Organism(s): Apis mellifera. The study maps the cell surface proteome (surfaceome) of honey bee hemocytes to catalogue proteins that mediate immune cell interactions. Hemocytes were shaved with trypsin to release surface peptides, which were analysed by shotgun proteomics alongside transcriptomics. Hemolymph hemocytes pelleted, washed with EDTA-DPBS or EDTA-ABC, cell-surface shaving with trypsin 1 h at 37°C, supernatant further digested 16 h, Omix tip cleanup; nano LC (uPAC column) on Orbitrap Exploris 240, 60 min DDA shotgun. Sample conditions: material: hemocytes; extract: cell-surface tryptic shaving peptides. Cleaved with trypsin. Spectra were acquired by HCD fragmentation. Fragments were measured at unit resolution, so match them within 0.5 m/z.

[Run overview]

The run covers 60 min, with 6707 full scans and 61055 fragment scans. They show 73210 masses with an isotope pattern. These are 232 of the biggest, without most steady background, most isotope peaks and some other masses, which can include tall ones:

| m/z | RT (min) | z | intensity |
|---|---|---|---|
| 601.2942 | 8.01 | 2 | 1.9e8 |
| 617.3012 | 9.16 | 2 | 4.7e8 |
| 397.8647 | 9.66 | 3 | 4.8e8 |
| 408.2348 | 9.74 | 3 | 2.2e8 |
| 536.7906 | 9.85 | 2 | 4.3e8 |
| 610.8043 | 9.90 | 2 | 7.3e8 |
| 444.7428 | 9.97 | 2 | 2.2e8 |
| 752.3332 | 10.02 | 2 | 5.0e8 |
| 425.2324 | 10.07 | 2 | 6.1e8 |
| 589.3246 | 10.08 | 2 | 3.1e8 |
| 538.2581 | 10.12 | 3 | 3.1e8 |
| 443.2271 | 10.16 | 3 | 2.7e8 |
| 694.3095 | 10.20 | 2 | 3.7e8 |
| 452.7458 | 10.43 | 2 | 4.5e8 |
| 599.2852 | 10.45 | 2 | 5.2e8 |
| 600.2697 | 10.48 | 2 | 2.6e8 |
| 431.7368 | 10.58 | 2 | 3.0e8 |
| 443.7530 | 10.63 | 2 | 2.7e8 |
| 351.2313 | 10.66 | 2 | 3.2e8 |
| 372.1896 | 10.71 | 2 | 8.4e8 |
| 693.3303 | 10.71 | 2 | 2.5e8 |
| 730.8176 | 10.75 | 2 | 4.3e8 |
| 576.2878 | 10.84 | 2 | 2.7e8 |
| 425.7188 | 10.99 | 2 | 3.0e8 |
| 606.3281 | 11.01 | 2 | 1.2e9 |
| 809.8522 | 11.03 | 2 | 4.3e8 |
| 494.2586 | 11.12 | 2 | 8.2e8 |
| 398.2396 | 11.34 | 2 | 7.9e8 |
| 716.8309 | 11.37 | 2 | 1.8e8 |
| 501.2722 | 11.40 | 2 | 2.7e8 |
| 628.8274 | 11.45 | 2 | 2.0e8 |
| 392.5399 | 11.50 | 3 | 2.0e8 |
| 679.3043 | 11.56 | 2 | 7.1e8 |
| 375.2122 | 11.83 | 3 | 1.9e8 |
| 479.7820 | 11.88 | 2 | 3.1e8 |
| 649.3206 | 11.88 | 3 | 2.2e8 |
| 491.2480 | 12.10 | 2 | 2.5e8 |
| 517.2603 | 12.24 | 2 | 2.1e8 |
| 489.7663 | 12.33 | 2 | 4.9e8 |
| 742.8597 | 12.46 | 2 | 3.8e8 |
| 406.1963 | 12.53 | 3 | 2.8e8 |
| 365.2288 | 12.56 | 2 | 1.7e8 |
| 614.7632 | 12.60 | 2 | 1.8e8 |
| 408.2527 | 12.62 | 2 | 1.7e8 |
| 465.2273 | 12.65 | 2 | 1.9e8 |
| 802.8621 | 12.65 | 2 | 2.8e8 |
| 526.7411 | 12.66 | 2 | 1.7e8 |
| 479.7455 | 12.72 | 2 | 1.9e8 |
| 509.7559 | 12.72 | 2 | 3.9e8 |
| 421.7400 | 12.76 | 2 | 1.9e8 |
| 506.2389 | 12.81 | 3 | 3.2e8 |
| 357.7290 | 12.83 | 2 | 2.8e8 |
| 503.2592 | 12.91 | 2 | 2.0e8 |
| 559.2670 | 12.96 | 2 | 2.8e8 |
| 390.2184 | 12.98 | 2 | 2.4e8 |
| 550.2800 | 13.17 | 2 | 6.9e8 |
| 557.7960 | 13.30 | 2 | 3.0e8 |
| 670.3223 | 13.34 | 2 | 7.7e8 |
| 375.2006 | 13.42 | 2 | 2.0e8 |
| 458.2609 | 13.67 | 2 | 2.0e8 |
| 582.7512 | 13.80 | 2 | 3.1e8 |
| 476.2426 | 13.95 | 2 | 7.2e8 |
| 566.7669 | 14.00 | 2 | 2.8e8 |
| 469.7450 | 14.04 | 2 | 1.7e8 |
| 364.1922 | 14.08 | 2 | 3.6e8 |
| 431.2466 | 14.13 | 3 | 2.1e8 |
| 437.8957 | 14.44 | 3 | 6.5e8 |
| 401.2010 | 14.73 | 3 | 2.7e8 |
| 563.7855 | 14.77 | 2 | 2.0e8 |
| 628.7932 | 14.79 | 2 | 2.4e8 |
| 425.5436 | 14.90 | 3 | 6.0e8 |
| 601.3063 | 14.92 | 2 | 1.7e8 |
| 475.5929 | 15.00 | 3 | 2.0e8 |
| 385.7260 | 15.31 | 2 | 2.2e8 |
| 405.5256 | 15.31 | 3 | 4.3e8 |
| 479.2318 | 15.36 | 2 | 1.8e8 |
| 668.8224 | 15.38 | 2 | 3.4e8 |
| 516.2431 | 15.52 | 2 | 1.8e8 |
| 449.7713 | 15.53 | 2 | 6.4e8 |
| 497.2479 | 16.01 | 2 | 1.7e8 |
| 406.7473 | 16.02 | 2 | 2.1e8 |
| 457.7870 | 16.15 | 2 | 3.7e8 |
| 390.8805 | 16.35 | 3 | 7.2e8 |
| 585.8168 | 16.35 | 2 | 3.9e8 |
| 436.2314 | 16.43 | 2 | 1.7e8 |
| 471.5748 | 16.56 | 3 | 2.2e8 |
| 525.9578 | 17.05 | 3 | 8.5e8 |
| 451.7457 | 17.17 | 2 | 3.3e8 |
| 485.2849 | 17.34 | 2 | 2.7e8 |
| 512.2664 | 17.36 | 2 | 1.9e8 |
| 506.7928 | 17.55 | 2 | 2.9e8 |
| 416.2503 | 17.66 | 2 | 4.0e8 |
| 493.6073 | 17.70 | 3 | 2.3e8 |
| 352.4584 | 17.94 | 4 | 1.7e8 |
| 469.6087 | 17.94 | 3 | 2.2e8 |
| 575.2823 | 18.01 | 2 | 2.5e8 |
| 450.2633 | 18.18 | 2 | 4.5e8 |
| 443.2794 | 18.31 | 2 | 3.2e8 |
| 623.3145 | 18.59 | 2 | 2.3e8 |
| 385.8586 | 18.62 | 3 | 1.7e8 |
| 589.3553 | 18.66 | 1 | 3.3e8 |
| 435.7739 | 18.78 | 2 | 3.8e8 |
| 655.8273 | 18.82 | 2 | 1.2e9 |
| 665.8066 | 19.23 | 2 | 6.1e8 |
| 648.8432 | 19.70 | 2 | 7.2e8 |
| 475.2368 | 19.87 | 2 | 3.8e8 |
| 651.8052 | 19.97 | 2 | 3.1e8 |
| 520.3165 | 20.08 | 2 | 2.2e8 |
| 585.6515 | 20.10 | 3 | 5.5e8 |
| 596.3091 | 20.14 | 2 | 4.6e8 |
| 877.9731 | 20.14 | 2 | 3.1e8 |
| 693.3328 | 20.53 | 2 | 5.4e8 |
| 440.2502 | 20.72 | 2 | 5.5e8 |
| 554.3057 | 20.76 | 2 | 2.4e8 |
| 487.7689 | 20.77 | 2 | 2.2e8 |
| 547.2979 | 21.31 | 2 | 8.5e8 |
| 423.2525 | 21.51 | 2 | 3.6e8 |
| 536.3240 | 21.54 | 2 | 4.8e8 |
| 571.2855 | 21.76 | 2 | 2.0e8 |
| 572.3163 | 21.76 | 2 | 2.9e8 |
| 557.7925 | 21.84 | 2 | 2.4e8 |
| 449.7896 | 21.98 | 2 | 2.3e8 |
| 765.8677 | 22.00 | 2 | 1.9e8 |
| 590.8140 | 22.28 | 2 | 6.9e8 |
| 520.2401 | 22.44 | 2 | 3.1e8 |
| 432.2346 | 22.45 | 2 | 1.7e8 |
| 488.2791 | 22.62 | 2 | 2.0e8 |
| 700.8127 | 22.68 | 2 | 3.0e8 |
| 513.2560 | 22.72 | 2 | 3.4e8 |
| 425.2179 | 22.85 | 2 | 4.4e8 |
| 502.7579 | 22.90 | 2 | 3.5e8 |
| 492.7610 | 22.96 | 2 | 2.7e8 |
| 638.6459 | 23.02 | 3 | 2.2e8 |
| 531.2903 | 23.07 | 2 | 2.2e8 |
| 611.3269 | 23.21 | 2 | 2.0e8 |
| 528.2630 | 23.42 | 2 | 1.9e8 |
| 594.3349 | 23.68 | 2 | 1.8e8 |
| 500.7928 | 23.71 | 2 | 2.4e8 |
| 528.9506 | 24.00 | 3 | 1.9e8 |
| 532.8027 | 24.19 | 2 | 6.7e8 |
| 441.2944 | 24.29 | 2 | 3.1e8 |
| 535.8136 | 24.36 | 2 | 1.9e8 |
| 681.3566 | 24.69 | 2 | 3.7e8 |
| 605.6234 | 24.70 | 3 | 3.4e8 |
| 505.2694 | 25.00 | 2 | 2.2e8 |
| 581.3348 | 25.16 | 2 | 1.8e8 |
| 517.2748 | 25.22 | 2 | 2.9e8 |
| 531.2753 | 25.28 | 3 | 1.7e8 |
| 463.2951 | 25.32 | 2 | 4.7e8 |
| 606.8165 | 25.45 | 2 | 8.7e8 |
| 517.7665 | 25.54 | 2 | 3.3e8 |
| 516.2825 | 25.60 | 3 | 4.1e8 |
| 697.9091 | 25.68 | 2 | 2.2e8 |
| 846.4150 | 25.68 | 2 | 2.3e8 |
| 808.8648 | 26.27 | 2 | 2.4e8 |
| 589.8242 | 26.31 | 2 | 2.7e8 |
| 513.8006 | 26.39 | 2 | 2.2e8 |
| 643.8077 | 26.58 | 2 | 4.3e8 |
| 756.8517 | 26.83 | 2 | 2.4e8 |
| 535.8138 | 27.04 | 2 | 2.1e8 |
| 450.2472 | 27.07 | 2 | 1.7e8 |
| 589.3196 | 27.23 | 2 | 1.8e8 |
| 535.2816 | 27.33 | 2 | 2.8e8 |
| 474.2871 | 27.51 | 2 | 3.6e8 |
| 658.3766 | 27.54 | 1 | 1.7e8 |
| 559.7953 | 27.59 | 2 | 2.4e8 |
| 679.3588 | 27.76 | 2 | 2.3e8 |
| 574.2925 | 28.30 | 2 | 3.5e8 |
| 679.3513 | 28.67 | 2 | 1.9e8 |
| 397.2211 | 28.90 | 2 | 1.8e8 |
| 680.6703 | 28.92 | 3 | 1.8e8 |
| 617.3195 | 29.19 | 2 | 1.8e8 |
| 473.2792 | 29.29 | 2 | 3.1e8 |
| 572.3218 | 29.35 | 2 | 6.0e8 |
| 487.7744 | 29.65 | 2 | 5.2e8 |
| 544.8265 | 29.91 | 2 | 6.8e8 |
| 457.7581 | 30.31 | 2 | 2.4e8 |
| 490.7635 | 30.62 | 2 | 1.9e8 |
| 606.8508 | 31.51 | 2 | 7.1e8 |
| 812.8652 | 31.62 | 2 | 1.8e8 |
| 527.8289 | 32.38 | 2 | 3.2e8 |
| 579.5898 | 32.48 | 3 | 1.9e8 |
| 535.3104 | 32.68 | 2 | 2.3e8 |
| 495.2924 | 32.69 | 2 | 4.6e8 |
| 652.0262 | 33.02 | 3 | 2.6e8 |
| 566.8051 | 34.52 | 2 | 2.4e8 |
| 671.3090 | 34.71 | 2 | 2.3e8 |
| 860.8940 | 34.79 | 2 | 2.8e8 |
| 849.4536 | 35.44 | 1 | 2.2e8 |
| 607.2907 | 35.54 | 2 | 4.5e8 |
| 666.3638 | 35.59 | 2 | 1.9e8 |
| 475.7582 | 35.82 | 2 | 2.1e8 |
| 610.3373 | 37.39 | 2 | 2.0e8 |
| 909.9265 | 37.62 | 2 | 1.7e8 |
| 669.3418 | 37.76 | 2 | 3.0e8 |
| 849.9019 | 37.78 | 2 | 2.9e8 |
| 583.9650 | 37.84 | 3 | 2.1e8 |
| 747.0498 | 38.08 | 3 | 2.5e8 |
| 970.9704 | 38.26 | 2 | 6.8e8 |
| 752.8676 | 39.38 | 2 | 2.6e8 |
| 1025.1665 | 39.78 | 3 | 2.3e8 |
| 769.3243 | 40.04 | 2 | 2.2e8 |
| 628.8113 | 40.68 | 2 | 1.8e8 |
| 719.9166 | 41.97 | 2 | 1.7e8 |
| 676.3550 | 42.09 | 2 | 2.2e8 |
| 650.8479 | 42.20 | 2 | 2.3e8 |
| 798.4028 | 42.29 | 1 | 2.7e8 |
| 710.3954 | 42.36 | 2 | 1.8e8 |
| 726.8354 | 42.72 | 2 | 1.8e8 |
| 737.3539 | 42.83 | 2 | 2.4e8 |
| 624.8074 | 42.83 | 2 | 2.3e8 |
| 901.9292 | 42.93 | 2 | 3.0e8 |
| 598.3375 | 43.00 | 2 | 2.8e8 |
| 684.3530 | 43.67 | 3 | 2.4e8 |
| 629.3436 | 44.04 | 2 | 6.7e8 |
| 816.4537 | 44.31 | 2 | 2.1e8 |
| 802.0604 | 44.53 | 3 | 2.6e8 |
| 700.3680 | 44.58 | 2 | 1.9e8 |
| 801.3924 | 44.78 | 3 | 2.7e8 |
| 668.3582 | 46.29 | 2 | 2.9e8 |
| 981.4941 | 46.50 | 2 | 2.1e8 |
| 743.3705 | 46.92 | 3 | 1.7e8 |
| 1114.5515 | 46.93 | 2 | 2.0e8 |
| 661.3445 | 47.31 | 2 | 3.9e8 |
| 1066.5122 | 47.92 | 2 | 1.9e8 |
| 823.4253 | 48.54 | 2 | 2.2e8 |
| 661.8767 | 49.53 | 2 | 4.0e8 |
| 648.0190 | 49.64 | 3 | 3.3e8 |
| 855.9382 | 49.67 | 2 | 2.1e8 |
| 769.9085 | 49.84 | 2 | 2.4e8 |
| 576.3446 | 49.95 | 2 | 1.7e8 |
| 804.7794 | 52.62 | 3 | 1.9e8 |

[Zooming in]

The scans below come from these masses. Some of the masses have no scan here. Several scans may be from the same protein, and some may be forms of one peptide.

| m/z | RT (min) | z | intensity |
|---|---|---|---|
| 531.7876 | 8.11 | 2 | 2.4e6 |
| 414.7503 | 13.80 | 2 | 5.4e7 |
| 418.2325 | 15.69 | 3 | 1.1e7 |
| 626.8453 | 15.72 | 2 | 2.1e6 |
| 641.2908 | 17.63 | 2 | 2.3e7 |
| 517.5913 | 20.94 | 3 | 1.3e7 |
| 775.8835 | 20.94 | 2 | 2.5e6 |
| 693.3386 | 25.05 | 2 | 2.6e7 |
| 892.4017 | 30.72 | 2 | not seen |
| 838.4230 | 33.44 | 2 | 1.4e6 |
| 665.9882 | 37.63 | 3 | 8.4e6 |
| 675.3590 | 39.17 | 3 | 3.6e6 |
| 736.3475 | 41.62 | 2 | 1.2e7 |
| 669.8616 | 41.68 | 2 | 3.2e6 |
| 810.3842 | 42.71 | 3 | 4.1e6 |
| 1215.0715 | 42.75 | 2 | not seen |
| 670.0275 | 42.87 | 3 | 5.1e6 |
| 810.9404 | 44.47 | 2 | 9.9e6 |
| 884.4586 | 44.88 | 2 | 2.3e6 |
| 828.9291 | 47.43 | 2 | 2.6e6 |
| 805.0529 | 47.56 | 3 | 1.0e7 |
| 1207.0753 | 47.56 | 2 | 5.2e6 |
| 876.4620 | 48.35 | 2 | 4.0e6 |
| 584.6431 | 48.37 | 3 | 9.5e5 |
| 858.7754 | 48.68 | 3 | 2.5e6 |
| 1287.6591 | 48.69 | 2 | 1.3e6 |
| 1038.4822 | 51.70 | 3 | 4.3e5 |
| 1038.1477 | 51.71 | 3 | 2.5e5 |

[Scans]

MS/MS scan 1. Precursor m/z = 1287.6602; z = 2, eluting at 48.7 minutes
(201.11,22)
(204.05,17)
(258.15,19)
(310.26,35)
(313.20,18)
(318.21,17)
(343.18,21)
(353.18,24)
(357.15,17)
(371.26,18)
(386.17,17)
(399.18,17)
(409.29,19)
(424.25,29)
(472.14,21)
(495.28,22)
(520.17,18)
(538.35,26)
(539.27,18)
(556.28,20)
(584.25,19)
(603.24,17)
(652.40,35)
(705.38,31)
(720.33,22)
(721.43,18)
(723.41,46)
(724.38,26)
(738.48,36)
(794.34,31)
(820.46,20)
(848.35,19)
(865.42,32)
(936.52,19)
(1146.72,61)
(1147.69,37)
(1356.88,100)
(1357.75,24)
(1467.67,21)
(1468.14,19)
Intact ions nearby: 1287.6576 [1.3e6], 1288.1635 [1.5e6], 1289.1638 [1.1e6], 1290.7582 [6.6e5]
Explained peaks:
310.26 → y2 +YK
409.29 → y3 +V
538.35 → y4 +E
652.40 → y5 +N
723.41 → y6 +A
794.34 → y7 +A
865.42 → y8 +A
936.52 → y9 +A
1146.72 → y11 +PL
1356.88 → y13 +PL
201.11 → b2 +LS
371.26 → b4 +LG
720.33 → b7 +M[+15.9949]SD
848.35 → b8 +Q
705.38 → y6-18
353.18 → b4-18
343.18 → a4
820.46 → a8
724.38 → y6 iso1
1147.69 → y11 iso1
1357.75 → y13 iso1
Proposed sequence: LSLGM[+15.9949]SDQLEQPLPLAAAANEVYK (almost certain)

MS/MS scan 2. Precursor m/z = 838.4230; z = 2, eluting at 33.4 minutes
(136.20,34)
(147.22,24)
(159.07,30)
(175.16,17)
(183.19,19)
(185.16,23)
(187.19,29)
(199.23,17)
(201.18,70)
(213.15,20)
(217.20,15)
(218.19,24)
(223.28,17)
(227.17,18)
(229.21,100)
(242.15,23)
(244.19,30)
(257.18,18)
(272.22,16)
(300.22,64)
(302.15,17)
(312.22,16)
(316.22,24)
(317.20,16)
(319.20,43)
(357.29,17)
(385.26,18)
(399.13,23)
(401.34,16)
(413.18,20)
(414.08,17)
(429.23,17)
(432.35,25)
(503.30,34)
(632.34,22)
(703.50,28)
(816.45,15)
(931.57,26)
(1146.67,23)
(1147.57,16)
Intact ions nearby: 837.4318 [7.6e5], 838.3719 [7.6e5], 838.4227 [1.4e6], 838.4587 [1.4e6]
Explained peaks:
147.22 → y1 +K
218.19 → y2 +A
319.20 → y3 +T
432.35 → y4 +I
503.30 → y5 +A
632.34 → y6 +E
703.50 → y7 +A
816.45 → y8 +I
931.57 → y9 +D
1146.67 → y11 +SQ
229.21 → b2 +ID
300.22 → b3 +A
429.23 → b4 +E
302.15 → y3-17
201.18 → a2
272.22 → a3
401.34 → a4
1147.57 → y11 iso1
Proposed sequence: IDAETSQDIAEAITAK (almost certain)

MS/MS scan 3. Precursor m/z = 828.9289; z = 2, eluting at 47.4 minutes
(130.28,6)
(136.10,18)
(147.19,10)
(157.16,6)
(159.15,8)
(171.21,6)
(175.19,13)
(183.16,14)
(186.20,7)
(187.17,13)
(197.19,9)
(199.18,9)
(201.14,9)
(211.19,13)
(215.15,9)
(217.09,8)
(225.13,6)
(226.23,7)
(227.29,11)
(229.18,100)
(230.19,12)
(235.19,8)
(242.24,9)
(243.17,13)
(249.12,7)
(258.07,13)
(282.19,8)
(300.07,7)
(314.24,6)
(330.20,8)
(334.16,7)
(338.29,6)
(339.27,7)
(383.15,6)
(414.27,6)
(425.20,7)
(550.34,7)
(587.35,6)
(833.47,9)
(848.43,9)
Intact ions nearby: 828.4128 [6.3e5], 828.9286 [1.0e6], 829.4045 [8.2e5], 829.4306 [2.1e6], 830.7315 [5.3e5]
Against scan 1, the neutral mass is about 917.46 Da lighter. Recurring here: scan 1's b2 and b8. Shifted by that mass: that scan's y11 to 229.18 (y2 here).
Explained peaks:
229.18 → y2 +PL
201.14 → b2 +LS
314.24 → b3 +L
848.43 → b8
211.19 → y2-18
550.34 → y5-17
183.16 → b2-18
587.35 → b6-18
Proposed sequence: LSLGM[+15.9949]SDQLEQPLPL (highly likely)

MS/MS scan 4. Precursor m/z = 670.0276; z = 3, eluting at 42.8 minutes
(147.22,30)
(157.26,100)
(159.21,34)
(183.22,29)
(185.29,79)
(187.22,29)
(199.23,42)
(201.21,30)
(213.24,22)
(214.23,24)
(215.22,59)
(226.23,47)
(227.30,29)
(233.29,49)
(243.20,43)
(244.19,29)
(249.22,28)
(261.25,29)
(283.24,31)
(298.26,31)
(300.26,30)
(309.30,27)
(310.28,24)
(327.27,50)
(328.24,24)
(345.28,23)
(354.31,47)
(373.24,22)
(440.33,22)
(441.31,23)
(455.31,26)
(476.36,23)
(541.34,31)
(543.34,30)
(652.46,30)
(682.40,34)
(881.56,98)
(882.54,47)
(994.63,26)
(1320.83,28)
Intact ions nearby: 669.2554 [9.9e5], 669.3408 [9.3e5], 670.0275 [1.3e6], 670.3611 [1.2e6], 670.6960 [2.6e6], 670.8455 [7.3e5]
Explained peaks:
147.22 → y1 +K
543.34 → y4 +HMQ
881.56 → y7 +PLQ
994.63 → y8 +L
1320.83 → y11 +PTQ
185.29 → b2 +AI
298.26 → b3 +I
214.23 → b4^2+ +E
541.34 → b6 +GG
157.26 → a2
441.31 → y7^2+ or y11^3+
882.54 → y7 iso1
Proposed sequence: AIIEGGFPTQLPLQHMQK (highly likely)

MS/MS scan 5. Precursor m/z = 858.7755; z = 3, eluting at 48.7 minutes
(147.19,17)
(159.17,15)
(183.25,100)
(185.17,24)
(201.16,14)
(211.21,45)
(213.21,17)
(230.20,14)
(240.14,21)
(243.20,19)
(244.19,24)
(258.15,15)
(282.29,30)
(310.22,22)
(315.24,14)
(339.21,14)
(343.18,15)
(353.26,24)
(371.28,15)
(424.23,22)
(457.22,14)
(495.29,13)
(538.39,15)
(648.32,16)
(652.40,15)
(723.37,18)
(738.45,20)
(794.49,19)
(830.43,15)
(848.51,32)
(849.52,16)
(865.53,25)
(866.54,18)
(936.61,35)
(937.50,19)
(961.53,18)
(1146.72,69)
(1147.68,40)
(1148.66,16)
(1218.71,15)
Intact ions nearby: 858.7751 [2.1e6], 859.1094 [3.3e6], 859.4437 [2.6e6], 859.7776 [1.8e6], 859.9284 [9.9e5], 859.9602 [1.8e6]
The same neutral mass as scan 1, at another charge and at about the same time. The peaks in common include scan 1's y2, y4, y5, y6, y7, y8, y9 and y11.
Explained peaks:
147.19 → y1 +K
310.22 → y2 +Y
538.39 → y4 +EV
652.40 → y5 +N
723.37 → y6 +A
794.49 → y7 +A
865.53 → y8 +A
936.61 → y9 +A
1146.72 → y11 +PL
201.16 → b2 +LS
371.28 → b4 +LG
848.51 → b8
961.53 → b9 +L
1218.71 → b11 +EQ
183.25 → b2-18
353.26 → b4-18
830.43 → b8-18
849.52 → b8 iso1
937.50 → y9 iso1
1147.68 → y11 iso1
Proposed sequence: LSLGM[+15.9949]SDQLEQPLPLAAAANEVYK (almost certain)

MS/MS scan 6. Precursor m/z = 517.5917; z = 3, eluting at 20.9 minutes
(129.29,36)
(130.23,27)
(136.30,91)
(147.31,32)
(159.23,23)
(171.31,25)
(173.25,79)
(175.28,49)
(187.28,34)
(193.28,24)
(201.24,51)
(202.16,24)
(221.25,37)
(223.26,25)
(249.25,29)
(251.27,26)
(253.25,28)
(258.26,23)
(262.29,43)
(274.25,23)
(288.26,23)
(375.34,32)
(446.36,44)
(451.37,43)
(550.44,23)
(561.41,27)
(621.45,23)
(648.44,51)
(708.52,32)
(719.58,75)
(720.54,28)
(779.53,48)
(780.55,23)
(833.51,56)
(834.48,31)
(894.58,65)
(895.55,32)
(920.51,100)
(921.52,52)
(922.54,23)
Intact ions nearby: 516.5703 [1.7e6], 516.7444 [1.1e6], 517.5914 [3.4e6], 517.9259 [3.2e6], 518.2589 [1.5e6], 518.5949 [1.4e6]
Explained peaks:
175.28 → y1 +R
288.26 → y2 +I
451.37 → y3 +Y
550.44 → y4 +V
621.45 → y5 +A
708.52 → y6 +S
779.53 → y7 +A
894.58 → y8 +D
719.58 → y13^2+
171.31 → b2 +LG
136.30 → Imm-Y
780.55 → y7 iso1
895.55 → y8 iso1
Proposed sequence: LGYGEHDASAVYIR (almost certain)

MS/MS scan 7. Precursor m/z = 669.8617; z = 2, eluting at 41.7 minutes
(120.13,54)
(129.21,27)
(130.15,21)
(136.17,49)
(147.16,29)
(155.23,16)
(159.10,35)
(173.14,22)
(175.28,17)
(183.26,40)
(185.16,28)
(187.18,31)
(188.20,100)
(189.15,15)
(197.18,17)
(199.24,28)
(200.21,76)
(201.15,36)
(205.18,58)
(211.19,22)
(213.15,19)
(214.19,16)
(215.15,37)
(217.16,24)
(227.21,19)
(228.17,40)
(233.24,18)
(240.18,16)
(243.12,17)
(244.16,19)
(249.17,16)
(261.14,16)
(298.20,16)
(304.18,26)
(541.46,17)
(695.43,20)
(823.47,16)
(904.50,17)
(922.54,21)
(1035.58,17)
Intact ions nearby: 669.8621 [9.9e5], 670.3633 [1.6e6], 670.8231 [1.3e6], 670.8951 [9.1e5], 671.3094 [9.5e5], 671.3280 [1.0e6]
Explained peaks:
205.18 → y1 +W
304.18 → y2 +V
228.17 → b2 +NL
823.47 → b8
922.54 → b9 +V
1035.58 → b10 +I
187.18 → y1-18
211.19 → b2-17
904.50 → b9-18
200.21 → a2
159.10 → Imm-W
Proposed sequence: NLINSGHSVIVW (highly likely)

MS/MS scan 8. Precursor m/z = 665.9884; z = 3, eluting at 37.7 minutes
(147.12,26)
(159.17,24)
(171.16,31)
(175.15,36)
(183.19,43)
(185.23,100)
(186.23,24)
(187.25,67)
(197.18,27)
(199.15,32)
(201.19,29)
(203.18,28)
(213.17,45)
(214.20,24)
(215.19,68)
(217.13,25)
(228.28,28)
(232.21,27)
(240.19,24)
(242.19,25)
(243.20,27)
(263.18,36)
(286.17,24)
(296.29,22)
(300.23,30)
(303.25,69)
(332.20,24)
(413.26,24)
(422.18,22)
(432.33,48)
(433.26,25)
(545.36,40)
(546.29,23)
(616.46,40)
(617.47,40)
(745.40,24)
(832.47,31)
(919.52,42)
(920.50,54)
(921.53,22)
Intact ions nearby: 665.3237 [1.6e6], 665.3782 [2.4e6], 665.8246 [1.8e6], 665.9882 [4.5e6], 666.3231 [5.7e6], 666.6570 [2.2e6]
Explained peaks:
175.15 → y1 +R
232.21 → y2 +G
303.25 → y3 +A
432.33 → y4 +E
545.36 → y5 +L
616.46 → y6 +A
745.40 → y7 +E
832.47 → y8 +S
919.52 → y9 +S
213.17 → b2 +LV
300.23 → b3 +S
215.19 → y2-17
286.17 → y3-17
617.47 → b11-18^2+
185.23 → a2
Proposed sequence: LVSDEYEQLSSEALEAGR (almost certain)

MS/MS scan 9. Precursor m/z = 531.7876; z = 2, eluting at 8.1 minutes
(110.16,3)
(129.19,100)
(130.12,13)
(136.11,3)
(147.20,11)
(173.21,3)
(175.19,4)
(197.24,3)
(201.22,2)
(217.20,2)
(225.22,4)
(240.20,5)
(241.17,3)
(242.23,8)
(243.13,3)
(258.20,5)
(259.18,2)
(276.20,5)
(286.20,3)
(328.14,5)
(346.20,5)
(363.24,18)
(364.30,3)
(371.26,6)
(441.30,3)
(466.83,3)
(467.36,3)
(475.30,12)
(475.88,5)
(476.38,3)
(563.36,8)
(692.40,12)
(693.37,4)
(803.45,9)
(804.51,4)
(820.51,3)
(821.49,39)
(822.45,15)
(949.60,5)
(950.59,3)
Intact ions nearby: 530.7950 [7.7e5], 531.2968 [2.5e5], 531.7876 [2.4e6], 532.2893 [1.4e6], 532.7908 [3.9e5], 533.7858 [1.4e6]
Explained peaks:
147.20 → y1 +K
276.20 → y2 +E
363.24 → y3 +S
563.36 → y5 +SI
692.40 → y6 +E
821.49 → y7 +E
949.60 → y8 +K
475.30 → y8^2+
242.23 → b2 +LK
371.26 → b3 +E
129.19 → y1-18
258.20 → y2-18
346.20 → y3-17
803.45 → y7-18
225.22 → b2-17
364.30 → y3 iso1
693.37 → y6 iso1
822.45 → y7 iso1
950.59 → y8 iso1
Proposed sequence: LKEESISEK (almost certain)

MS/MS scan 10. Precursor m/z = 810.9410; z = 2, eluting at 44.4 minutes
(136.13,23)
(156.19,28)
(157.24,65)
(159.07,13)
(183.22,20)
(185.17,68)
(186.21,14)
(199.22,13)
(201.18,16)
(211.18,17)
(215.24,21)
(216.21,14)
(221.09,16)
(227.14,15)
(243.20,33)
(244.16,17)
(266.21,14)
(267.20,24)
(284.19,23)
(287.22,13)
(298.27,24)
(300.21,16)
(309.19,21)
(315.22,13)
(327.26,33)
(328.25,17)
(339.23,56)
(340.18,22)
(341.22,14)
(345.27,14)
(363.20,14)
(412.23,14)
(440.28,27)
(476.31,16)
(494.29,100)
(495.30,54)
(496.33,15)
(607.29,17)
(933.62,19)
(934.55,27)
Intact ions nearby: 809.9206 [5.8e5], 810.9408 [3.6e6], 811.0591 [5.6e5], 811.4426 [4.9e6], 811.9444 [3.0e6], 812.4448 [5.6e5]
Relative to scan 4, this peptide measures about 387.19 Da lighter. Recurring here: that scan's b2 and b3. Moved by the same mass: scan 4's y4 to 156.19 (y1 here), y7 to 494.29 (y4 here), y8 to 607.29 (y5 here), y11 to 933.62 (y8 here).
Explained peaks:
156.19 → y1 +H
284.19 → y2 +Q
494.29 → y4 +PL
607.29 → y5 +L
933.62 → y8 +PTQ
185.17 → b2 +AI
298.27 → b3 +I
266.21 → y2-18
267.20 → y2-17
476.31 → y4-18
157.24 → a2
Proposed sequence: AIIEGGFPTQLPLQH (almost certain)

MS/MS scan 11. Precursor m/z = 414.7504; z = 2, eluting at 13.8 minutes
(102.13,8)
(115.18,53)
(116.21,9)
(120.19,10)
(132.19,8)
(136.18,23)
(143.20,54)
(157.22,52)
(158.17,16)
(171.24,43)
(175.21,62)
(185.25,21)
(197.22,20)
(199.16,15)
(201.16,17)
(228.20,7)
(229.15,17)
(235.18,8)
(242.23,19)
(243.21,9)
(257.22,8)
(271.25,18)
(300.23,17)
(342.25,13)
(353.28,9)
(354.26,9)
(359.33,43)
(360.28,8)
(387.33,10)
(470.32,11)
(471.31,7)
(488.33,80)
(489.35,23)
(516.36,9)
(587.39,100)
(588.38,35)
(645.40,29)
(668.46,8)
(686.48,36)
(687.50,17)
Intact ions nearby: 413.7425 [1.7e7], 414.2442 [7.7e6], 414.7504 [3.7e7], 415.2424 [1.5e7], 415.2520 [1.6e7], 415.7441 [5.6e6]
Explained peaks:
175.21 → y1 +R
359.33 → y3 +AL
488.33 → y4 +E
587.39 → y5 +V
686.48 → y6 +V
143.20 → b2 +AA
242.23 → b3 +V
470.32 → b5 +VE
157.22 → y1-18
271.25 → y2-17
342.25 → y3-17
668.46 → y6-18
115.18 → a2
360.28 → y3 iso1
489.35 → y4 iso1
588.38 → y5 iso1
687.50 → y6 iso1
Proposed sequence: AAVVEALR (highly likely)

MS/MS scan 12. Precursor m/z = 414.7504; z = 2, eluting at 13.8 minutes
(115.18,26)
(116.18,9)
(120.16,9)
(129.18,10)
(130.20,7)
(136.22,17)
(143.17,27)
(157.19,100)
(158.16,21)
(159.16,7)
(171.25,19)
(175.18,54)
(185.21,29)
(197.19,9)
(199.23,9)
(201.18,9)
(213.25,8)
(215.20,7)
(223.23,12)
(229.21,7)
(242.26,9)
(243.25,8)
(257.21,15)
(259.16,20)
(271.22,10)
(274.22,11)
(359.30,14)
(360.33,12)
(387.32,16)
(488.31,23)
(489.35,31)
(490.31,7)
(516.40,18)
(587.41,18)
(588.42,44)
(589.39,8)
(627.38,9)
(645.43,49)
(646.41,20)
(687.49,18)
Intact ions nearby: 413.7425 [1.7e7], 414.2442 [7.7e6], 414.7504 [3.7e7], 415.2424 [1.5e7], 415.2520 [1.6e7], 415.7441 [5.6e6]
Same precursor as scan 11 and at about the same time. Recurring here: that scan's b2, b3, y1, y3, y4 and y5.
Explained peaks:
175.18 → y1 +R
359.30 → y3 +AL
488.31 → y4 +E
587.41 → y5 +V
143.17 → b2 +AA
242.26 → b3 +V
157.19 → y1-18
271.22 → y2-17
115.18 → a2
Proposed sequence: AAVVEALR (about even); alternatively QIVEIAR (about even)
More than one sequence is compatible with the scan.

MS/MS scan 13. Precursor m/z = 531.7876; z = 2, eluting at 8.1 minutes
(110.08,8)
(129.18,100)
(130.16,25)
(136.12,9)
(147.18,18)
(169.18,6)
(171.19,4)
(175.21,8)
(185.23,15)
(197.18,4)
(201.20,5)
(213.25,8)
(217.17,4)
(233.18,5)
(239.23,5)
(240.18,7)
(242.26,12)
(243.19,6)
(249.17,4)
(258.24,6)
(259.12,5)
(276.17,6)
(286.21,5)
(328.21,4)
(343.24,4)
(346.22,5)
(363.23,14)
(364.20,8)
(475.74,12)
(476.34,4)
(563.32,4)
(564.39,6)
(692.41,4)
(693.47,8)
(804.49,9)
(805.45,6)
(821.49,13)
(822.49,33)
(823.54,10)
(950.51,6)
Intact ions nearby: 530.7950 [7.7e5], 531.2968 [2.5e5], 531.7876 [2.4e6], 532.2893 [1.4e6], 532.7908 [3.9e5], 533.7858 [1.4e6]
Same precursor as scan 9 and at about the same time. Shared peaks include scan 9's b2, y1, y2, y3, y5, y6, y7 and y8^2+.
Explained peaks:
147.18 → y1 +K
276.17 → y2 +E
363.23 → y3 +S
476.34 → y4 +I
563.32 → y5 +S
692.41 → y6 +E
821.49 → y7 +E
475.74 → y8^2+ +K
242.26 → b2 +LK
129.18 → y1-18
258.24 → y2-18
346.22 → y3-17
804.49 → y7-17
343.24 → a3
Proposed sequence: LKEESISEK (almost certain)

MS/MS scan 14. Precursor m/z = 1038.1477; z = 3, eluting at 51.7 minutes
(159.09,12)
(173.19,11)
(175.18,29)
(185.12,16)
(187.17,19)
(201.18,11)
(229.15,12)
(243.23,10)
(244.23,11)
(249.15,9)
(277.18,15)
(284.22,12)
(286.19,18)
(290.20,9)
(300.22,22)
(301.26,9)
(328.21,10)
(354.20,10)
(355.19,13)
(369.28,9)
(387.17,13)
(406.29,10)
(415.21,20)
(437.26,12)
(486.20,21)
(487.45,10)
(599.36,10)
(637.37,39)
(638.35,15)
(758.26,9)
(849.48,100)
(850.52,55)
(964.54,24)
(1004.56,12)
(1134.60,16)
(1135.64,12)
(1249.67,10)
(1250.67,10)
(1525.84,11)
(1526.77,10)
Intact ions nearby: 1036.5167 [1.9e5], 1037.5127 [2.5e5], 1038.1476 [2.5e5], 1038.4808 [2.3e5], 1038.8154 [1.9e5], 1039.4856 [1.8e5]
Explained peaks:
175.18 → y1 +R
290.20 → y2 +D
437.26 → y3 +F
637.37 → y5 +SL
849.48 → y7 +PD
964.54 → y8 +D
1134.60 → y10 +GL
1249.67 → y11 +D
1525.84 → y13 +FE
187.17 → b2 +DA
286.19 → b3 +V
415.21 → b4 +E
486.20 → b5 +A
599.36 → b6 +I
300.22 → b6^2+
1004.56 → b9 +EEF
159.09 → a2
638.35 → y5 iso1
850.52 → y7 iso1
1135.64 → y10 iso1
1526.77 → y13 iso1
Proposed sequence: DAVEAIEEFIANGEVFEDGLDPDSLFDR (almost certain)

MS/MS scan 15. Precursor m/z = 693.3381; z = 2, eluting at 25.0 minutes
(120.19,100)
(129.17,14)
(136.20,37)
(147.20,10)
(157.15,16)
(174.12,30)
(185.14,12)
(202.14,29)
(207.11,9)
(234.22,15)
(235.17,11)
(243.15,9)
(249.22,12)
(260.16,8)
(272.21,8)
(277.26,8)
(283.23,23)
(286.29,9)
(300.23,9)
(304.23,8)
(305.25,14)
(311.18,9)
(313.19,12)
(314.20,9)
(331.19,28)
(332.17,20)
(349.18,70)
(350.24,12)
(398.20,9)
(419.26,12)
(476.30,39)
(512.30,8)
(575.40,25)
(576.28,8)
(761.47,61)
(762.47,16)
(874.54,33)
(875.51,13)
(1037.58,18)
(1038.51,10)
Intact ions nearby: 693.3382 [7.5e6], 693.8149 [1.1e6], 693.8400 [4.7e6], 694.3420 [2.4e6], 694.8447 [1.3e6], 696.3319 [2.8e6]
Explained peaks:
147.20 → y1 +K
234.22 → y2 +S
305.25 → y3 +A
419.26 → y4 +N
476.30 → y5 +G
575.40 → y6 +V
761.47 → y8 +GE
874.54 → y9 +L
1037.58 → y10 +Y
202.14 → b2 +NS
349.18 → b3 +F
512.30 → b4 +Y
129.17 → y1-18
185.14 → b2-17
331.19 → b3-18
174.12 → a2
120.19 → Imm-F
136.20 → Imm-Y
350.24 → b3 iso1
576.28 → y6 iso1
762.47 → y8 iso1
875.51 → y9 iso1
1038.51 → y10 iso1
Proposed sequence: NSFYLGEVGNASK (almost certain)

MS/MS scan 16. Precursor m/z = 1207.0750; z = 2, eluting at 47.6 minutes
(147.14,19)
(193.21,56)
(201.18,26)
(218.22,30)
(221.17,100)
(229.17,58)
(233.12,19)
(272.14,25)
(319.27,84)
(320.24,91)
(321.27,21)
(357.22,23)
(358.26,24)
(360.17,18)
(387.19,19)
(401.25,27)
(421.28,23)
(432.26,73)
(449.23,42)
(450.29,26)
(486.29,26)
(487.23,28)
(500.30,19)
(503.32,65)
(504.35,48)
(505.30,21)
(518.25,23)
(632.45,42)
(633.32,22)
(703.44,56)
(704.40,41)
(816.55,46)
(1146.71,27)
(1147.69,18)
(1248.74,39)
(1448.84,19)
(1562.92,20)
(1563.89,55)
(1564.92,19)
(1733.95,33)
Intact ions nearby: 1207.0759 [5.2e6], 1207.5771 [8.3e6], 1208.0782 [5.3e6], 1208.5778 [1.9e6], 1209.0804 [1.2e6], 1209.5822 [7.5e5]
Relative to scan 2, this peptide measures about 737.30 Da heavier. The peaks in common include that scan's y2, y3, y4, y5, y6, y7, y8 and y11.
Explained peaks:
147.14 → y1 +K
218.22 → y2 +A
319.27 → y3 +T
432.26 → y4 +I
503.32 → y5 +A
632.45 → y6 +E
703.44 → y7 +A
816.55 → y8 +I
1146.71 → y11 +SQD
1562.92 → y15
221.17 → b2 +GY
320.24 → b3 +V
449.23 → b4 +E
201.18 → y2-17
486.29 → y5-17
193.21 → a2
421.28 → a4
633.32 → y6 iso1
1147.69 → y11 iso1
Proposed sequence: GYVEMTGIDAETSQDIAEAITAK (almost certain)

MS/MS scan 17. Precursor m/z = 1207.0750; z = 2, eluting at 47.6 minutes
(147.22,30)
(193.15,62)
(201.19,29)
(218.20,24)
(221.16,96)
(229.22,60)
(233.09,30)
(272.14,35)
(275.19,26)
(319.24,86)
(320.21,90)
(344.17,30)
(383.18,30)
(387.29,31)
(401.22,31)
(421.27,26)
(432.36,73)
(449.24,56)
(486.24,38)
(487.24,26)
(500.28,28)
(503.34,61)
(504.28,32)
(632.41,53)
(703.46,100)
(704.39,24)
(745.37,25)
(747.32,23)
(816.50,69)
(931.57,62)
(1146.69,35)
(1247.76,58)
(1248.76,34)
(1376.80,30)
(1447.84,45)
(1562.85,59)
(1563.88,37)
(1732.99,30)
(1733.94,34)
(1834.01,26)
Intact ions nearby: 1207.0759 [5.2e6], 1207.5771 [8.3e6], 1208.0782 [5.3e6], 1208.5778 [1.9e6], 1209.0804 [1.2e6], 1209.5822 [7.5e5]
Same precursor as scan 16 and at about the same time. Shared peaks include scan 16's y3, y4, y5, y6, y7, y8, y11 and y15.
Explained peaks:
147.22 → y1 +K
218.20 → y2 +A
319.24 → y3 +T
432.36 → y4 +I
503.34 → y5 +A
632.41 → y6 +E
703.46 → y7 +A
816.50 → y8 +I
931.57 → y9 +D
1146.69 → y11 +SQ
1247.76 → y12 +T
1376.80 → y13 +E
1447.84 → y14 +A
1562.85 → y15 +D
1732.99 → y17 +GI
1834.01 → y18 +T
221.16 → b2 +GY
320.21 → b3 +V
449.24 → b4 +E
201.19 → y2-17
193.15 → a2
421.27 → a4
704.39 → y7 iso1
1248.76 → y12 iso1
1563.88 → y15 iso1
1733.94 → y17 iso1
Proposed sequence: GYVEMTGIDAETSQDIAEAITAK (almost certain)

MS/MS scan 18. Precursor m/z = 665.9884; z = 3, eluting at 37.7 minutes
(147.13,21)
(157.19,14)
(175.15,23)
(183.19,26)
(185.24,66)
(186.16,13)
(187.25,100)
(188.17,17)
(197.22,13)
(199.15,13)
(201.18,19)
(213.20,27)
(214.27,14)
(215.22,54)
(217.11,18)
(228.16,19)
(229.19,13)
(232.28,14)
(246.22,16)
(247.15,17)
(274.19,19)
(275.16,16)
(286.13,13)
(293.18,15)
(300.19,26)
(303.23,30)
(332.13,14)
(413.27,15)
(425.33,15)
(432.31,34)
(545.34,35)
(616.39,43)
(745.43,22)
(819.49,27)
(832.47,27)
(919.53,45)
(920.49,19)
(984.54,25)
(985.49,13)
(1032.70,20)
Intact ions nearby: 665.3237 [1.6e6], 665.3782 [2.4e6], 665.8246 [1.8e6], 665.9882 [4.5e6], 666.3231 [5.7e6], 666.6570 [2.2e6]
The same precursor as scan 8 and at about the same time. Shared peaks include scan 8's y2, y3, y4, y5, y6, y7, y8 and y9.
Explained peaks:
175.15 → y1 +R
232.28 → y2 +G
303.23 → y3 +A
432.31 → y4 +E
545.34 → y5 +L
616.39 → y6 +A
745.43 → y7 +E
832.47 → y8 +S
919.53 → y9 +S
1032.70 → y10 +L
213.20 → b2 +LV
300.19 → b3 +S
157.19 → y1-18
185.24 → a2
920.49 → y9 iso1
Proposed sequence: LVSDEYEQLSSEALEAGR (almost certain)

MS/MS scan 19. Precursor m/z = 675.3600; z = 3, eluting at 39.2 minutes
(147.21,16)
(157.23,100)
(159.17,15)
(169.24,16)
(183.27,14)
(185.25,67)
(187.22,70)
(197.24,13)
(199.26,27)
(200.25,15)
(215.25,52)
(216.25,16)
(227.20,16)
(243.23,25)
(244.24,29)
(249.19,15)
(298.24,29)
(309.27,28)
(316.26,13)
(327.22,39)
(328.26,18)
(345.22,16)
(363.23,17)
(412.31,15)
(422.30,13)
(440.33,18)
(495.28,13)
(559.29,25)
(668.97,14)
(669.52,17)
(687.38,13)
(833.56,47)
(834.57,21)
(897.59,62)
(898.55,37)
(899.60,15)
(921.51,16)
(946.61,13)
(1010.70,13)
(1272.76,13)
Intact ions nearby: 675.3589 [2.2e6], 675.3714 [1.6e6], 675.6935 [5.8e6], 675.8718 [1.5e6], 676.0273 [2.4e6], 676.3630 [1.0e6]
Compared with scan 4, the neutral mass is about 16.00 Da heavier. Recurring here: that scan's b2, b3 and y1. Moved by the same mass: scan 4's y4 to 559.29, y7 to 897.59, y8 to 1010.70.
Explained peaks:
147.21 → y1 +K
422.30 → y3 +M[+15.9949]Q
559.29 → y4 +H
687.38 → y5 +Q
897.59 → y7 +PL
1010.70 → y8 +L
668.97 → y11^2+ +PTQ
185.25 → b2 +AI
298.24 → b3 +I
157.23 → a2
898.55 → y7 iso1
Proposed sequence: AIIEGGFPTQLPLQHM[+15.9949]QK (almost certain)

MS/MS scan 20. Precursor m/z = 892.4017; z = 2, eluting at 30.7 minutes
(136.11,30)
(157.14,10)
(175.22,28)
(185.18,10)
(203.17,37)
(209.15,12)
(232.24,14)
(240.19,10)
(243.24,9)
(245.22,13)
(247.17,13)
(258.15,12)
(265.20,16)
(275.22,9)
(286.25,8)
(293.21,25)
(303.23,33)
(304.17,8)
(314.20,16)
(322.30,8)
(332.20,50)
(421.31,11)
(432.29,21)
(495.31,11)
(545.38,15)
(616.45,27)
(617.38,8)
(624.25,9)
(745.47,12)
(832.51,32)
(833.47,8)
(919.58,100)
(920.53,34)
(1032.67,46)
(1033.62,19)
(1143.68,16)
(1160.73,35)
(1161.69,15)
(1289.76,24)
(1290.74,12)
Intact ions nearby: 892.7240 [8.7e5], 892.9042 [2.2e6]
Relative to scan 8, this peptide measures about 212.15 Da lighter. Shared peaks include scan 8's y2, y3, y4, y5, y6, y7, y8 and y9.
Explained peaks:
175.22 → y1 +R
232.24 → y2 +G
303.23 → y3 +A
432.29 → y4 +E
545.38 → y5 +L
616.45 → y6 +A
745.47 → y7 +E
832.51 → y8 +S
919.58 → y9 +S
1032.67 → y10 +L
1160.73 → y11 +Q
1289.76 → y12 +E
203.17 → b2 +SD
332.20 → b3 +E
495.31 → b4 +Y
624.25 → b5 +E
157.14 → y1-18
286.25 → y3-17
1143.68 → y11-17
185.18 → b2-18
314.20 → b3-18
136.11 → Imm-Y
617.38 → y6 iso1
833.47 → y8 iso1
920.53 → y9 iso1
1033.62 → y10 iso1
1161.69 → y11 iso1
1290.74 → y12 iso1
Proposed sequence: SDEYEQLSSEALEAGR (almost certain)

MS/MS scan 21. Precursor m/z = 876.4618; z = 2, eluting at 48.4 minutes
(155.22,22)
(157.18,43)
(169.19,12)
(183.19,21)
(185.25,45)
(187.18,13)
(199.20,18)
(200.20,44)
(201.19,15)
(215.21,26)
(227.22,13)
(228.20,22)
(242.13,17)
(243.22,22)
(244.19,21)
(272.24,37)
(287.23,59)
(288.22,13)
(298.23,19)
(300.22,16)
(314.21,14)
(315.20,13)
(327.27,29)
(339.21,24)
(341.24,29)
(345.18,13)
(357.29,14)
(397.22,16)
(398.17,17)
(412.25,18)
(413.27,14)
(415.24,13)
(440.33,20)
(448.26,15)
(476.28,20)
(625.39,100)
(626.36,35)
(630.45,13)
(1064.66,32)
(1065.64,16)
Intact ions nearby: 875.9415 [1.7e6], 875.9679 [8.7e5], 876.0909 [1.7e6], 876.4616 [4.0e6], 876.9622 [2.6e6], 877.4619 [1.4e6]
Against scan 10, this peptide measures about 131.04 Da heavier. Recurring here: scan 10's b2 and b3. Shifted by that mass: scan 10's y1 to 287.23 (y2 here), y2 to 415.24 (y3 here), y4 to 625.39 (y5 here), y8 to 1064.66 (y9 here).
Explained peaks:
287.23 → y2 +HM
415.24 → y3 +Q
625.39 → y5 +PL
1064.66 → y9
185.25 → b2 +AI
298.23 → b3 +I
397.22 → y3-18
398.17 → y3-17
157.18 → a2
626.36 → y5 iso1
1065.64 → y9 iso1
Proposed sequence: AIIEGGFPTQLPLQHM (highly likely)

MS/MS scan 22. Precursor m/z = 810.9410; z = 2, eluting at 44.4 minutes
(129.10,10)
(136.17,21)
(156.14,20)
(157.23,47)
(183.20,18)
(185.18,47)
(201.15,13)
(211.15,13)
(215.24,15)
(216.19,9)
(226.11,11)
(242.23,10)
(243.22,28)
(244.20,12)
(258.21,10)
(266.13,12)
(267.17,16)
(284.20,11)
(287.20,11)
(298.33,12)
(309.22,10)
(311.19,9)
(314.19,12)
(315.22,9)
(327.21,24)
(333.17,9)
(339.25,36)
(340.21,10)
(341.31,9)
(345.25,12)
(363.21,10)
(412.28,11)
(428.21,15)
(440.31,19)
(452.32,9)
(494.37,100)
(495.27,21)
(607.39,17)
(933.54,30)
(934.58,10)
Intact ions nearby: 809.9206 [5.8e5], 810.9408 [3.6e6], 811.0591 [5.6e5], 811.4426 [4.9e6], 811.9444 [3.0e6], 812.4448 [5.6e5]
Same precursor as scan 10 and at about the same time. The peaks in common include scan 10's b2, b3, y1, y2, y4, y5 and y8.
Explained peaks:
156.14 → y1 +H
284.20 → y2 +Q
494.37 → y4 +PL
607.39 → y5 +L
933.54 → y8 +PTQ
185.18 → b2 +AI
298.33 → b3 +I
266.13 → y2-18
267.17 → y2-17
157.23 → a2
495.27 → y4 iso1
934.58 → y8 iso1
Proposed sequence: AIIEGGFPTQLPLQH (almost certain)

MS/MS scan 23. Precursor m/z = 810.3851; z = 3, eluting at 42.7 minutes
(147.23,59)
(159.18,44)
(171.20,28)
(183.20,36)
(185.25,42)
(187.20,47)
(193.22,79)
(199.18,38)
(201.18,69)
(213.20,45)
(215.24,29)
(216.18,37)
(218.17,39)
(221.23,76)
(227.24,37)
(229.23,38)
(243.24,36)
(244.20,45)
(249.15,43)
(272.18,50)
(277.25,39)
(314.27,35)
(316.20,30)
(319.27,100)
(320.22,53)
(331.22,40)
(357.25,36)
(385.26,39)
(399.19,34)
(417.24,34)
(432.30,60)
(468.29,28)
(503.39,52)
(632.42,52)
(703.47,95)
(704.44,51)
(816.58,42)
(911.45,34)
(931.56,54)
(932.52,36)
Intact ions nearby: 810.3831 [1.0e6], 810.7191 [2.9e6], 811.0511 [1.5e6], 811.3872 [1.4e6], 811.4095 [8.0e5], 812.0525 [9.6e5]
Relative to scan 16, this peptide measures about 16.00 Da heavier. The peaks in common include that scan's y1, y2, y3, y4, y5, y6, y7 and y8.
Explained peaks:
147.23 → y1 +K
218.17 → y2 +A
319.27 → y3 +T
432.30 → y4 +I
503.39 → y5 +A
632.42 → y6 +E
703.47 → y7 +A
816.58 → y8 +I
931.56 → y9 +D
221.23 → b2 +GY
193.22 → a2
704.44 → y7 iso1
932.52 → y9 iso1
Proposed sequence: GYVEM[+15.9949]TGIDAETSQDIAEAITAK (almost certain)

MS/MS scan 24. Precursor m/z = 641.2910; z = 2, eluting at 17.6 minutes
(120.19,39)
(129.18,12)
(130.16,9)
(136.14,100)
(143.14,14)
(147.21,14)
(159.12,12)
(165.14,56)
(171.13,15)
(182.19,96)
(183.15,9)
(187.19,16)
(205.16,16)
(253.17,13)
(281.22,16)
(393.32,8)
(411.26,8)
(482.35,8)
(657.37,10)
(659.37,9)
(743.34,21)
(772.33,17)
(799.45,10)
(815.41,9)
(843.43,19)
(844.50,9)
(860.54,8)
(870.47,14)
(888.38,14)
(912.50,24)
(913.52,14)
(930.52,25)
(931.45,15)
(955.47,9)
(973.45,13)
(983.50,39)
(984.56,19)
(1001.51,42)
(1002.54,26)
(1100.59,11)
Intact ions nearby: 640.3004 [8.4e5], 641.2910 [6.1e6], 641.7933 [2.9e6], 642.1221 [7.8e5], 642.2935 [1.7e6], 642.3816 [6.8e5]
Compared with scan 6, the neutral mass is about 269.19 Da lighter. Recurring here: scan 6's b2. Shifted by that mass: scan 6's y3 to 182.19 (y1 here), y4 to 281.22 (y2 here).
Explained peaks:
182.19 → y1 +Y
281.22 → y2 +V
171.13 → b2 +LG
657.37 → b6
772.33 → b7 +D
843.43 → b8 +A
930.52 → b9 +S
1001.51 → b10 +A
1100.59 → b11 +V
165.14 → y1-17
912.50 → b9-18
983.50 → b10-18
143.14 → a2
815.41 → a8
973.45 → a10
136.14 → Imm-Y
844.50 → b8 iso1
913.52 → b9-18 iso1
931.45 → b9 iso1
984.56 → b10-18 iso1
1002.54 → b10 iso1
Proposed sequence: LGYGEHDASAVY (almost certain)

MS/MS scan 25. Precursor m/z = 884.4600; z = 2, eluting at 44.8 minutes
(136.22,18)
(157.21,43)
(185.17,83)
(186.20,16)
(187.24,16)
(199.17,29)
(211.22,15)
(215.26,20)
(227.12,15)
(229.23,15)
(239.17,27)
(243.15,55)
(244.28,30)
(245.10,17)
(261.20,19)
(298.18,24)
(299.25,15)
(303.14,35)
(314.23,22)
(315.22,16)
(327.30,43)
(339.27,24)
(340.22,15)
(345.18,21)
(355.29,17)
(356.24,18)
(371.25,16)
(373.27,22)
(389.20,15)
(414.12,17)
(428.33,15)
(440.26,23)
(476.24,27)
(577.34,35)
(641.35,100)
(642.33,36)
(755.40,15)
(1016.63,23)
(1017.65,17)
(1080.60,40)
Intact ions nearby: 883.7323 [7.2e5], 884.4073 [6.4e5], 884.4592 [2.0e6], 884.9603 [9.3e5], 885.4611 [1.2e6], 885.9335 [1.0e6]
Relative to scan 21, this peptide measures about 16.00 Da heavier. The peaks in common include scan 21's b2 and b3. Shifted by that mass: scan 21's y2 to 303.14, y5 to 641.35, y9 to 1080.60.
Explained peaks:
303.14 → y2 +HM[+15.9949]
641.35 → y5 +PLQ
1080.60 → y9
185.17 → b2 +AI
298.18 → b3 +I
414.12 → y3-17
157.21 → a2
642.33 → y5 iso1
Proposed sequence: AIIEGGFPTQLPLQHM[+15.9949] (more likely than not)

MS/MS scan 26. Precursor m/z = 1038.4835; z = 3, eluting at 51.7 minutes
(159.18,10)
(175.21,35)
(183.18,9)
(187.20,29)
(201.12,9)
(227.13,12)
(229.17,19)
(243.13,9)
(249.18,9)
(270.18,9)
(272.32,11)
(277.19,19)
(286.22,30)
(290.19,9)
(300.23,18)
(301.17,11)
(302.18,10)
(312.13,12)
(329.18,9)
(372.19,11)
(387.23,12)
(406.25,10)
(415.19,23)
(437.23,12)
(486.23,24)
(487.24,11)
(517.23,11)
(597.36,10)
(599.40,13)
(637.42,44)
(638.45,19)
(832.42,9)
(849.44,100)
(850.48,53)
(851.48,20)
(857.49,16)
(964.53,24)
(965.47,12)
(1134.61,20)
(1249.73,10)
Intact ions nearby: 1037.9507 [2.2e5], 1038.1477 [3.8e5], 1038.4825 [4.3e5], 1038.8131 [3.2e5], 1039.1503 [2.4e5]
Explained peaks:
175.21 → y1 +R
290.19 → y2 +D
437.23 → y3 +F
637.42 → y5 +SL
849.44 → y7 +PD
964.53 → y8 +D
1134.61 → y10 +GL
1249.73 → y11 +D
187.20 → b2 +DA
286.22 → b3 +V
415.19 → b4 +E
486.23 → b5 +A
599.40 → b6 +I
300.23 → b6^2+
857.49 → b8 +EE
832.42 → y7-17
159.18 → a2
387.23 → a4
638.45 → y5 iso1
850.48 → y7 iso1
965.47 → y8 iso1
Proposed sequence: DAVEAIEEFIANGEVFEDGLDPDSLFDR selected as M+1 (highly likely)

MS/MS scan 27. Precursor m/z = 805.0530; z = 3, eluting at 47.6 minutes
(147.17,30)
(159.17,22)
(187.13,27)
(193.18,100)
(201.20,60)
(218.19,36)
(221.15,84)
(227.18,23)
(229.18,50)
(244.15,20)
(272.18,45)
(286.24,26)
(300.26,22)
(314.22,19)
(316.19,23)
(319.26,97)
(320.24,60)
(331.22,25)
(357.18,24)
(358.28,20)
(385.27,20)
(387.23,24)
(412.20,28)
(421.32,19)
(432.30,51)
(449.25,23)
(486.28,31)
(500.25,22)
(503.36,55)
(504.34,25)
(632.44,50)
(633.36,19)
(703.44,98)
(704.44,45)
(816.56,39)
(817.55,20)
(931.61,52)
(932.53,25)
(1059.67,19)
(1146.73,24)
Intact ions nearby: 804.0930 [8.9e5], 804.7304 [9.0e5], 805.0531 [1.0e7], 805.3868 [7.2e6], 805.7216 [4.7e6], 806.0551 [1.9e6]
The same neutral mass as scan 16, at another charge and at about the same time. Recurring here: that scan's y2, y3, y4, y5, y6, y7, y8 and y11.
Explained peaks:
147.17 → y1 +K
218.19 → y2 +A
319.26 → y3 +T
432.30 → y4 +I
503.36 → y5 +A
632.44 → y6 +E
703.44 → y7 +A
816.56 → y8 +I
931.61 → y9 +D
1059.67 → y10 +Q
1146.73 → y11 +S
221.15 → b2 +GY
449.25 → b4 +VE
201.20 → y2-17
193.18 → a2
421.32 → a4
504.34 → y5 iso1
633.36 → y6 iso1
704.44 → y7 iso1
817.55 → y8 iso1
932.53 → y9 iso1
Proposed sequence: GYVEMTGIDAETSQDIAEAITAK (almost certain)

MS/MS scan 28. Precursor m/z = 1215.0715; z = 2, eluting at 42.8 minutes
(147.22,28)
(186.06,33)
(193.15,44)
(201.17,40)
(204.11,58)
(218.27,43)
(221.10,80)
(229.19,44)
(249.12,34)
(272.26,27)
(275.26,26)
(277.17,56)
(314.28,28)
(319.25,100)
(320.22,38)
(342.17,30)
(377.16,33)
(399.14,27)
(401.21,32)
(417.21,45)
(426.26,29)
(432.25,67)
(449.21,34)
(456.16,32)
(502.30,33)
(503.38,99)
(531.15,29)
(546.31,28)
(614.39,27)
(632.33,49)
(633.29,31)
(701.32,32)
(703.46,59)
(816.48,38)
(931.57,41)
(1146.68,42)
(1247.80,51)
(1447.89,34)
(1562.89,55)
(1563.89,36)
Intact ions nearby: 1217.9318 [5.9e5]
Same neutral mass as scan 23, in a different charge state and at about the same time. Recurring here: scan 23's y2, y3, y4, y5, y6, y7, y8 and y9.
Explained peaks:
147.22 → y1 +K
218.27 → y2 +A
319.25 → y3 +T
432.25 → y4 +I
503.38 → y5 +A
632.33 → y6 +E
703.46 → y7 +A
816.48 → y8 +I
931.57 → y9 +D
1146.68 → y11 +SQ
1247.80 → y12 +T
1447.89 → y14 +AE
1562.89 → y15 +D
221.10 → b2 +GY
449.21 → b4 +VE
201.17 → y2-17
614.39 → y6-18
193.15 → a2
1563.89 → y15 iso1
Proposed sequence: GYVEM[+15.9949]TGIDAETSQDIAEAITAK (almost certain)

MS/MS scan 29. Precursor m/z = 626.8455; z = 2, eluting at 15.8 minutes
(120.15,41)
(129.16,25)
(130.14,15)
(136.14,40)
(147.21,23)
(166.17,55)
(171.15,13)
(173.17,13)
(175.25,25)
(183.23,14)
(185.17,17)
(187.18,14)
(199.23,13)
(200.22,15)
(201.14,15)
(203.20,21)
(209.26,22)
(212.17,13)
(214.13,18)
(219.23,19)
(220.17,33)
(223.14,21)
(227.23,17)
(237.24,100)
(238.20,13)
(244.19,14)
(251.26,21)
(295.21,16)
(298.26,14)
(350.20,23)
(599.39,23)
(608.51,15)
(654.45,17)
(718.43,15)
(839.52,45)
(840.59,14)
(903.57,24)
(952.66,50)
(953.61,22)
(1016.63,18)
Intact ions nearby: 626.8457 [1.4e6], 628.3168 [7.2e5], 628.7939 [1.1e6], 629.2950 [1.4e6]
Explained peaks:
175.25 → y1 +R
718.43 → y6
903.57 → y8 +GQ
1016.63 → y9 +I
237.24 → b2 +VH
350.20 → b3 +I
219.23 → b2-18
209.26 → a2
Proposed sequence: VHIGQPIM[+15.9949]SVR (highly likely)

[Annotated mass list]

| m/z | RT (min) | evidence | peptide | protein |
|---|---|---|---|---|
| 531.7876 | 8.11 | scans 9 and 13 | LKEESISEK | Cytokine-like nuclear factor N-PAC (A0A7M7TFK2) |
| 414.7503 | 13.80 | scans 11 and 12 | AAVVEALR | Large ribosomal subunit protein uL16 (A0A7M7H073) |
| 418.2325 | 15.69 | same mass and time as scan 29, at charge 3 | VHIGQPIM[+15.9949]SVR | Large ribosomal subunit protein uL16 (A0A7M7H073) |
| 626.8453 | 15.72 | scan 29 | VHIGQPIM[+15.9949]SVR | Large ribosomal subunit protein uL16 (A0A7M7H073) |
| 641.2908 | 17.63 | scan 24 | LGYGEHDASAVY | Cytokine-like nuclear factor N-PAC (A0A7M7TFK2) |
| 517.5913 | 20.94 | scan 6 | LGYGEHDASAVYIR | Cytokine-like nuclear factor N-PAC (A0A7M7TFK2) |
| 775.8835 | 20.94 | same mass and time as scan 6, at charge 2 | LGYGEHDASAVYIR | Cytokine-like nuclear factor N-PAC (A0A7M7TFK2) |
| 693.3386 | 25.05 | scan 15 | NSFYLGEVGNASK | Cytokine-like nuclear factor N-PAC (A0A7M7TFK2) |
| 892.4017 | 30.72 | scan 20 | SDEYEQLSSEALEAGR | Large ribosomal subunit protein uL16 (A0A7M7H073) |
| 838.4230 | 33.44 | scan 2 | IDAETSQDIAEAITAK | Cytokine-like nuclear factor N-PAC (A0A7M7TFK2) |
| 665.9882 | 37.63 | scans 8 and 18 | LVSDEYEQLSSEALEAGR | Large ribosomal subunit protein uL16 (A0A7M7H073) |
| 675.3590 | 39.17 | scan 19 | AIIEGGFPTQLPLQHM[+15.9949]QK | Cytokine-like nuclear factor N-PAC (A0A7M7TFK2) |
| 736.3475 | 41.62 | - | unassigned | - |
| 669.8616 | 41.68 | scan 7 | NLINSGHSVIVW | Cytokine-like nuclear factor N-PAC (A0A7M7TFK2) |
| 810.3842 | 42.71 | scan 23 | GYVEM[+15.9949]TGIDAETSQDIAEAITAK | Cytokine-like nuclear factor N-PAC (A0A7M7TFK2) |
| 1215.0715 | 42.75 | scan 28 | GYVEM[+15.9949]TGIDAETSQDIAEAITAK | Cytokine-like nuclear factor N-PAC (A0A7M7TFK2) |
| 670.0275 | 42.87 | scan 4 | AIIEGGFPTQLPLQHMQK | Cytokine-like nuclear factor N-PAC (A0A7M7TFK2) |
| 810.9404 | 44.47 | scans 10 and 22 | AIIEGGFPTQLPLQH | Cytokine-like nuclear factor N-PAC (A0A7M7TFK2) |
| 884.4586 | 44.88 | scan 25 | AIIEGGFPTQLPLQHM[+15.9949] (uncertain) | Cytokine-like nuclear factor N-PAC (A0A7M7TFK2), if the peptide is right |
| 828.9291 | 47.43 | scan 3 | LSLGM[+15.9949]SDQLEQPLPL | Cytokine-like nuclear factor N-PAC (A0A7M7TFK2) |
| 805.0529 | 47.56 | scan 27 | GYVEMTGIDAETSQDIAEAITAK | Cytokine-like nuclear factor N-PAC (A0A7M7TFK2) |
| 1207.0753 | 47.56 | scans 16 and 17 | GYVEMTGIDAETSQDIAEAITAK | Cytokine-like nuclear factor N-PAC (A0A7M7TFK2) |
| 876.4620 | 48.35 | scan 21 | AIIEGGFPTQLPLQHM | Cytokine-like nuclear factor N-PAC (A0A7M7TFK2) |
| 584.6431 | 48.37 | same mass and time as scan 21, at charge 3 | AIIEGGFPTQLPLQHM | Cytokine-like nuclear factor N-PAC (A0A7M7TFK2) |
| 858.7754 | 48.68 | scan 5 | LSLGM[+15.9949]SDQLEQPLPLAAAANEVYK | Cytokine-like nuclear factor N-PAC (A0A7M7TFK2) |
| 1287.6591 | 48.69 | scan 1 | LSLGM[+15.9949]SDQLEQPLPLAAAANEVYK | Cytokine-like nuclear factor N-PAC (A0A7M7TFK2) |
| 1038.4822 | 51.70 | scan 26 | DAVEAIEEFIANGEVFEDGLDPDSLFDR selected as M+1 | Cytokine-like nuclear factor N-PAC (A0A7M7TFK2) |
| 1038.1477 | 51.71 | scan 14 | DAVEAIEEFIANGEVFEDGLDPDSLFDR | Cytokine-like nuclear factor N-PAC (A0A7M7TFK2) |

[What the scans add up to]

- Scans 1, 2, 3, 4, 5, 6, 7, 9, 10, 13, 14, 15, 16, 17, 19, 21, 22, 23, 24, 26, 27 and 28: 13 peptides of Cytokine-like nuclear factor N-PAC (LOC550663, A0A7M7TFK2). These scans cover residues 83-119, 235-246, 306-328, 373-385, 438-455, 459-482 and 487-500 of its 503 residues. Scan 25 may belong here too.
- Scans 8, 11, 18, 20 and 29: 4 peptides of Large ribosomal subunit protein uL16 (409589, A0A7M7H073). These scans cover residues 52-69, 129-139 and 146-153 of its 219 residues. Scan 12 may belong here too.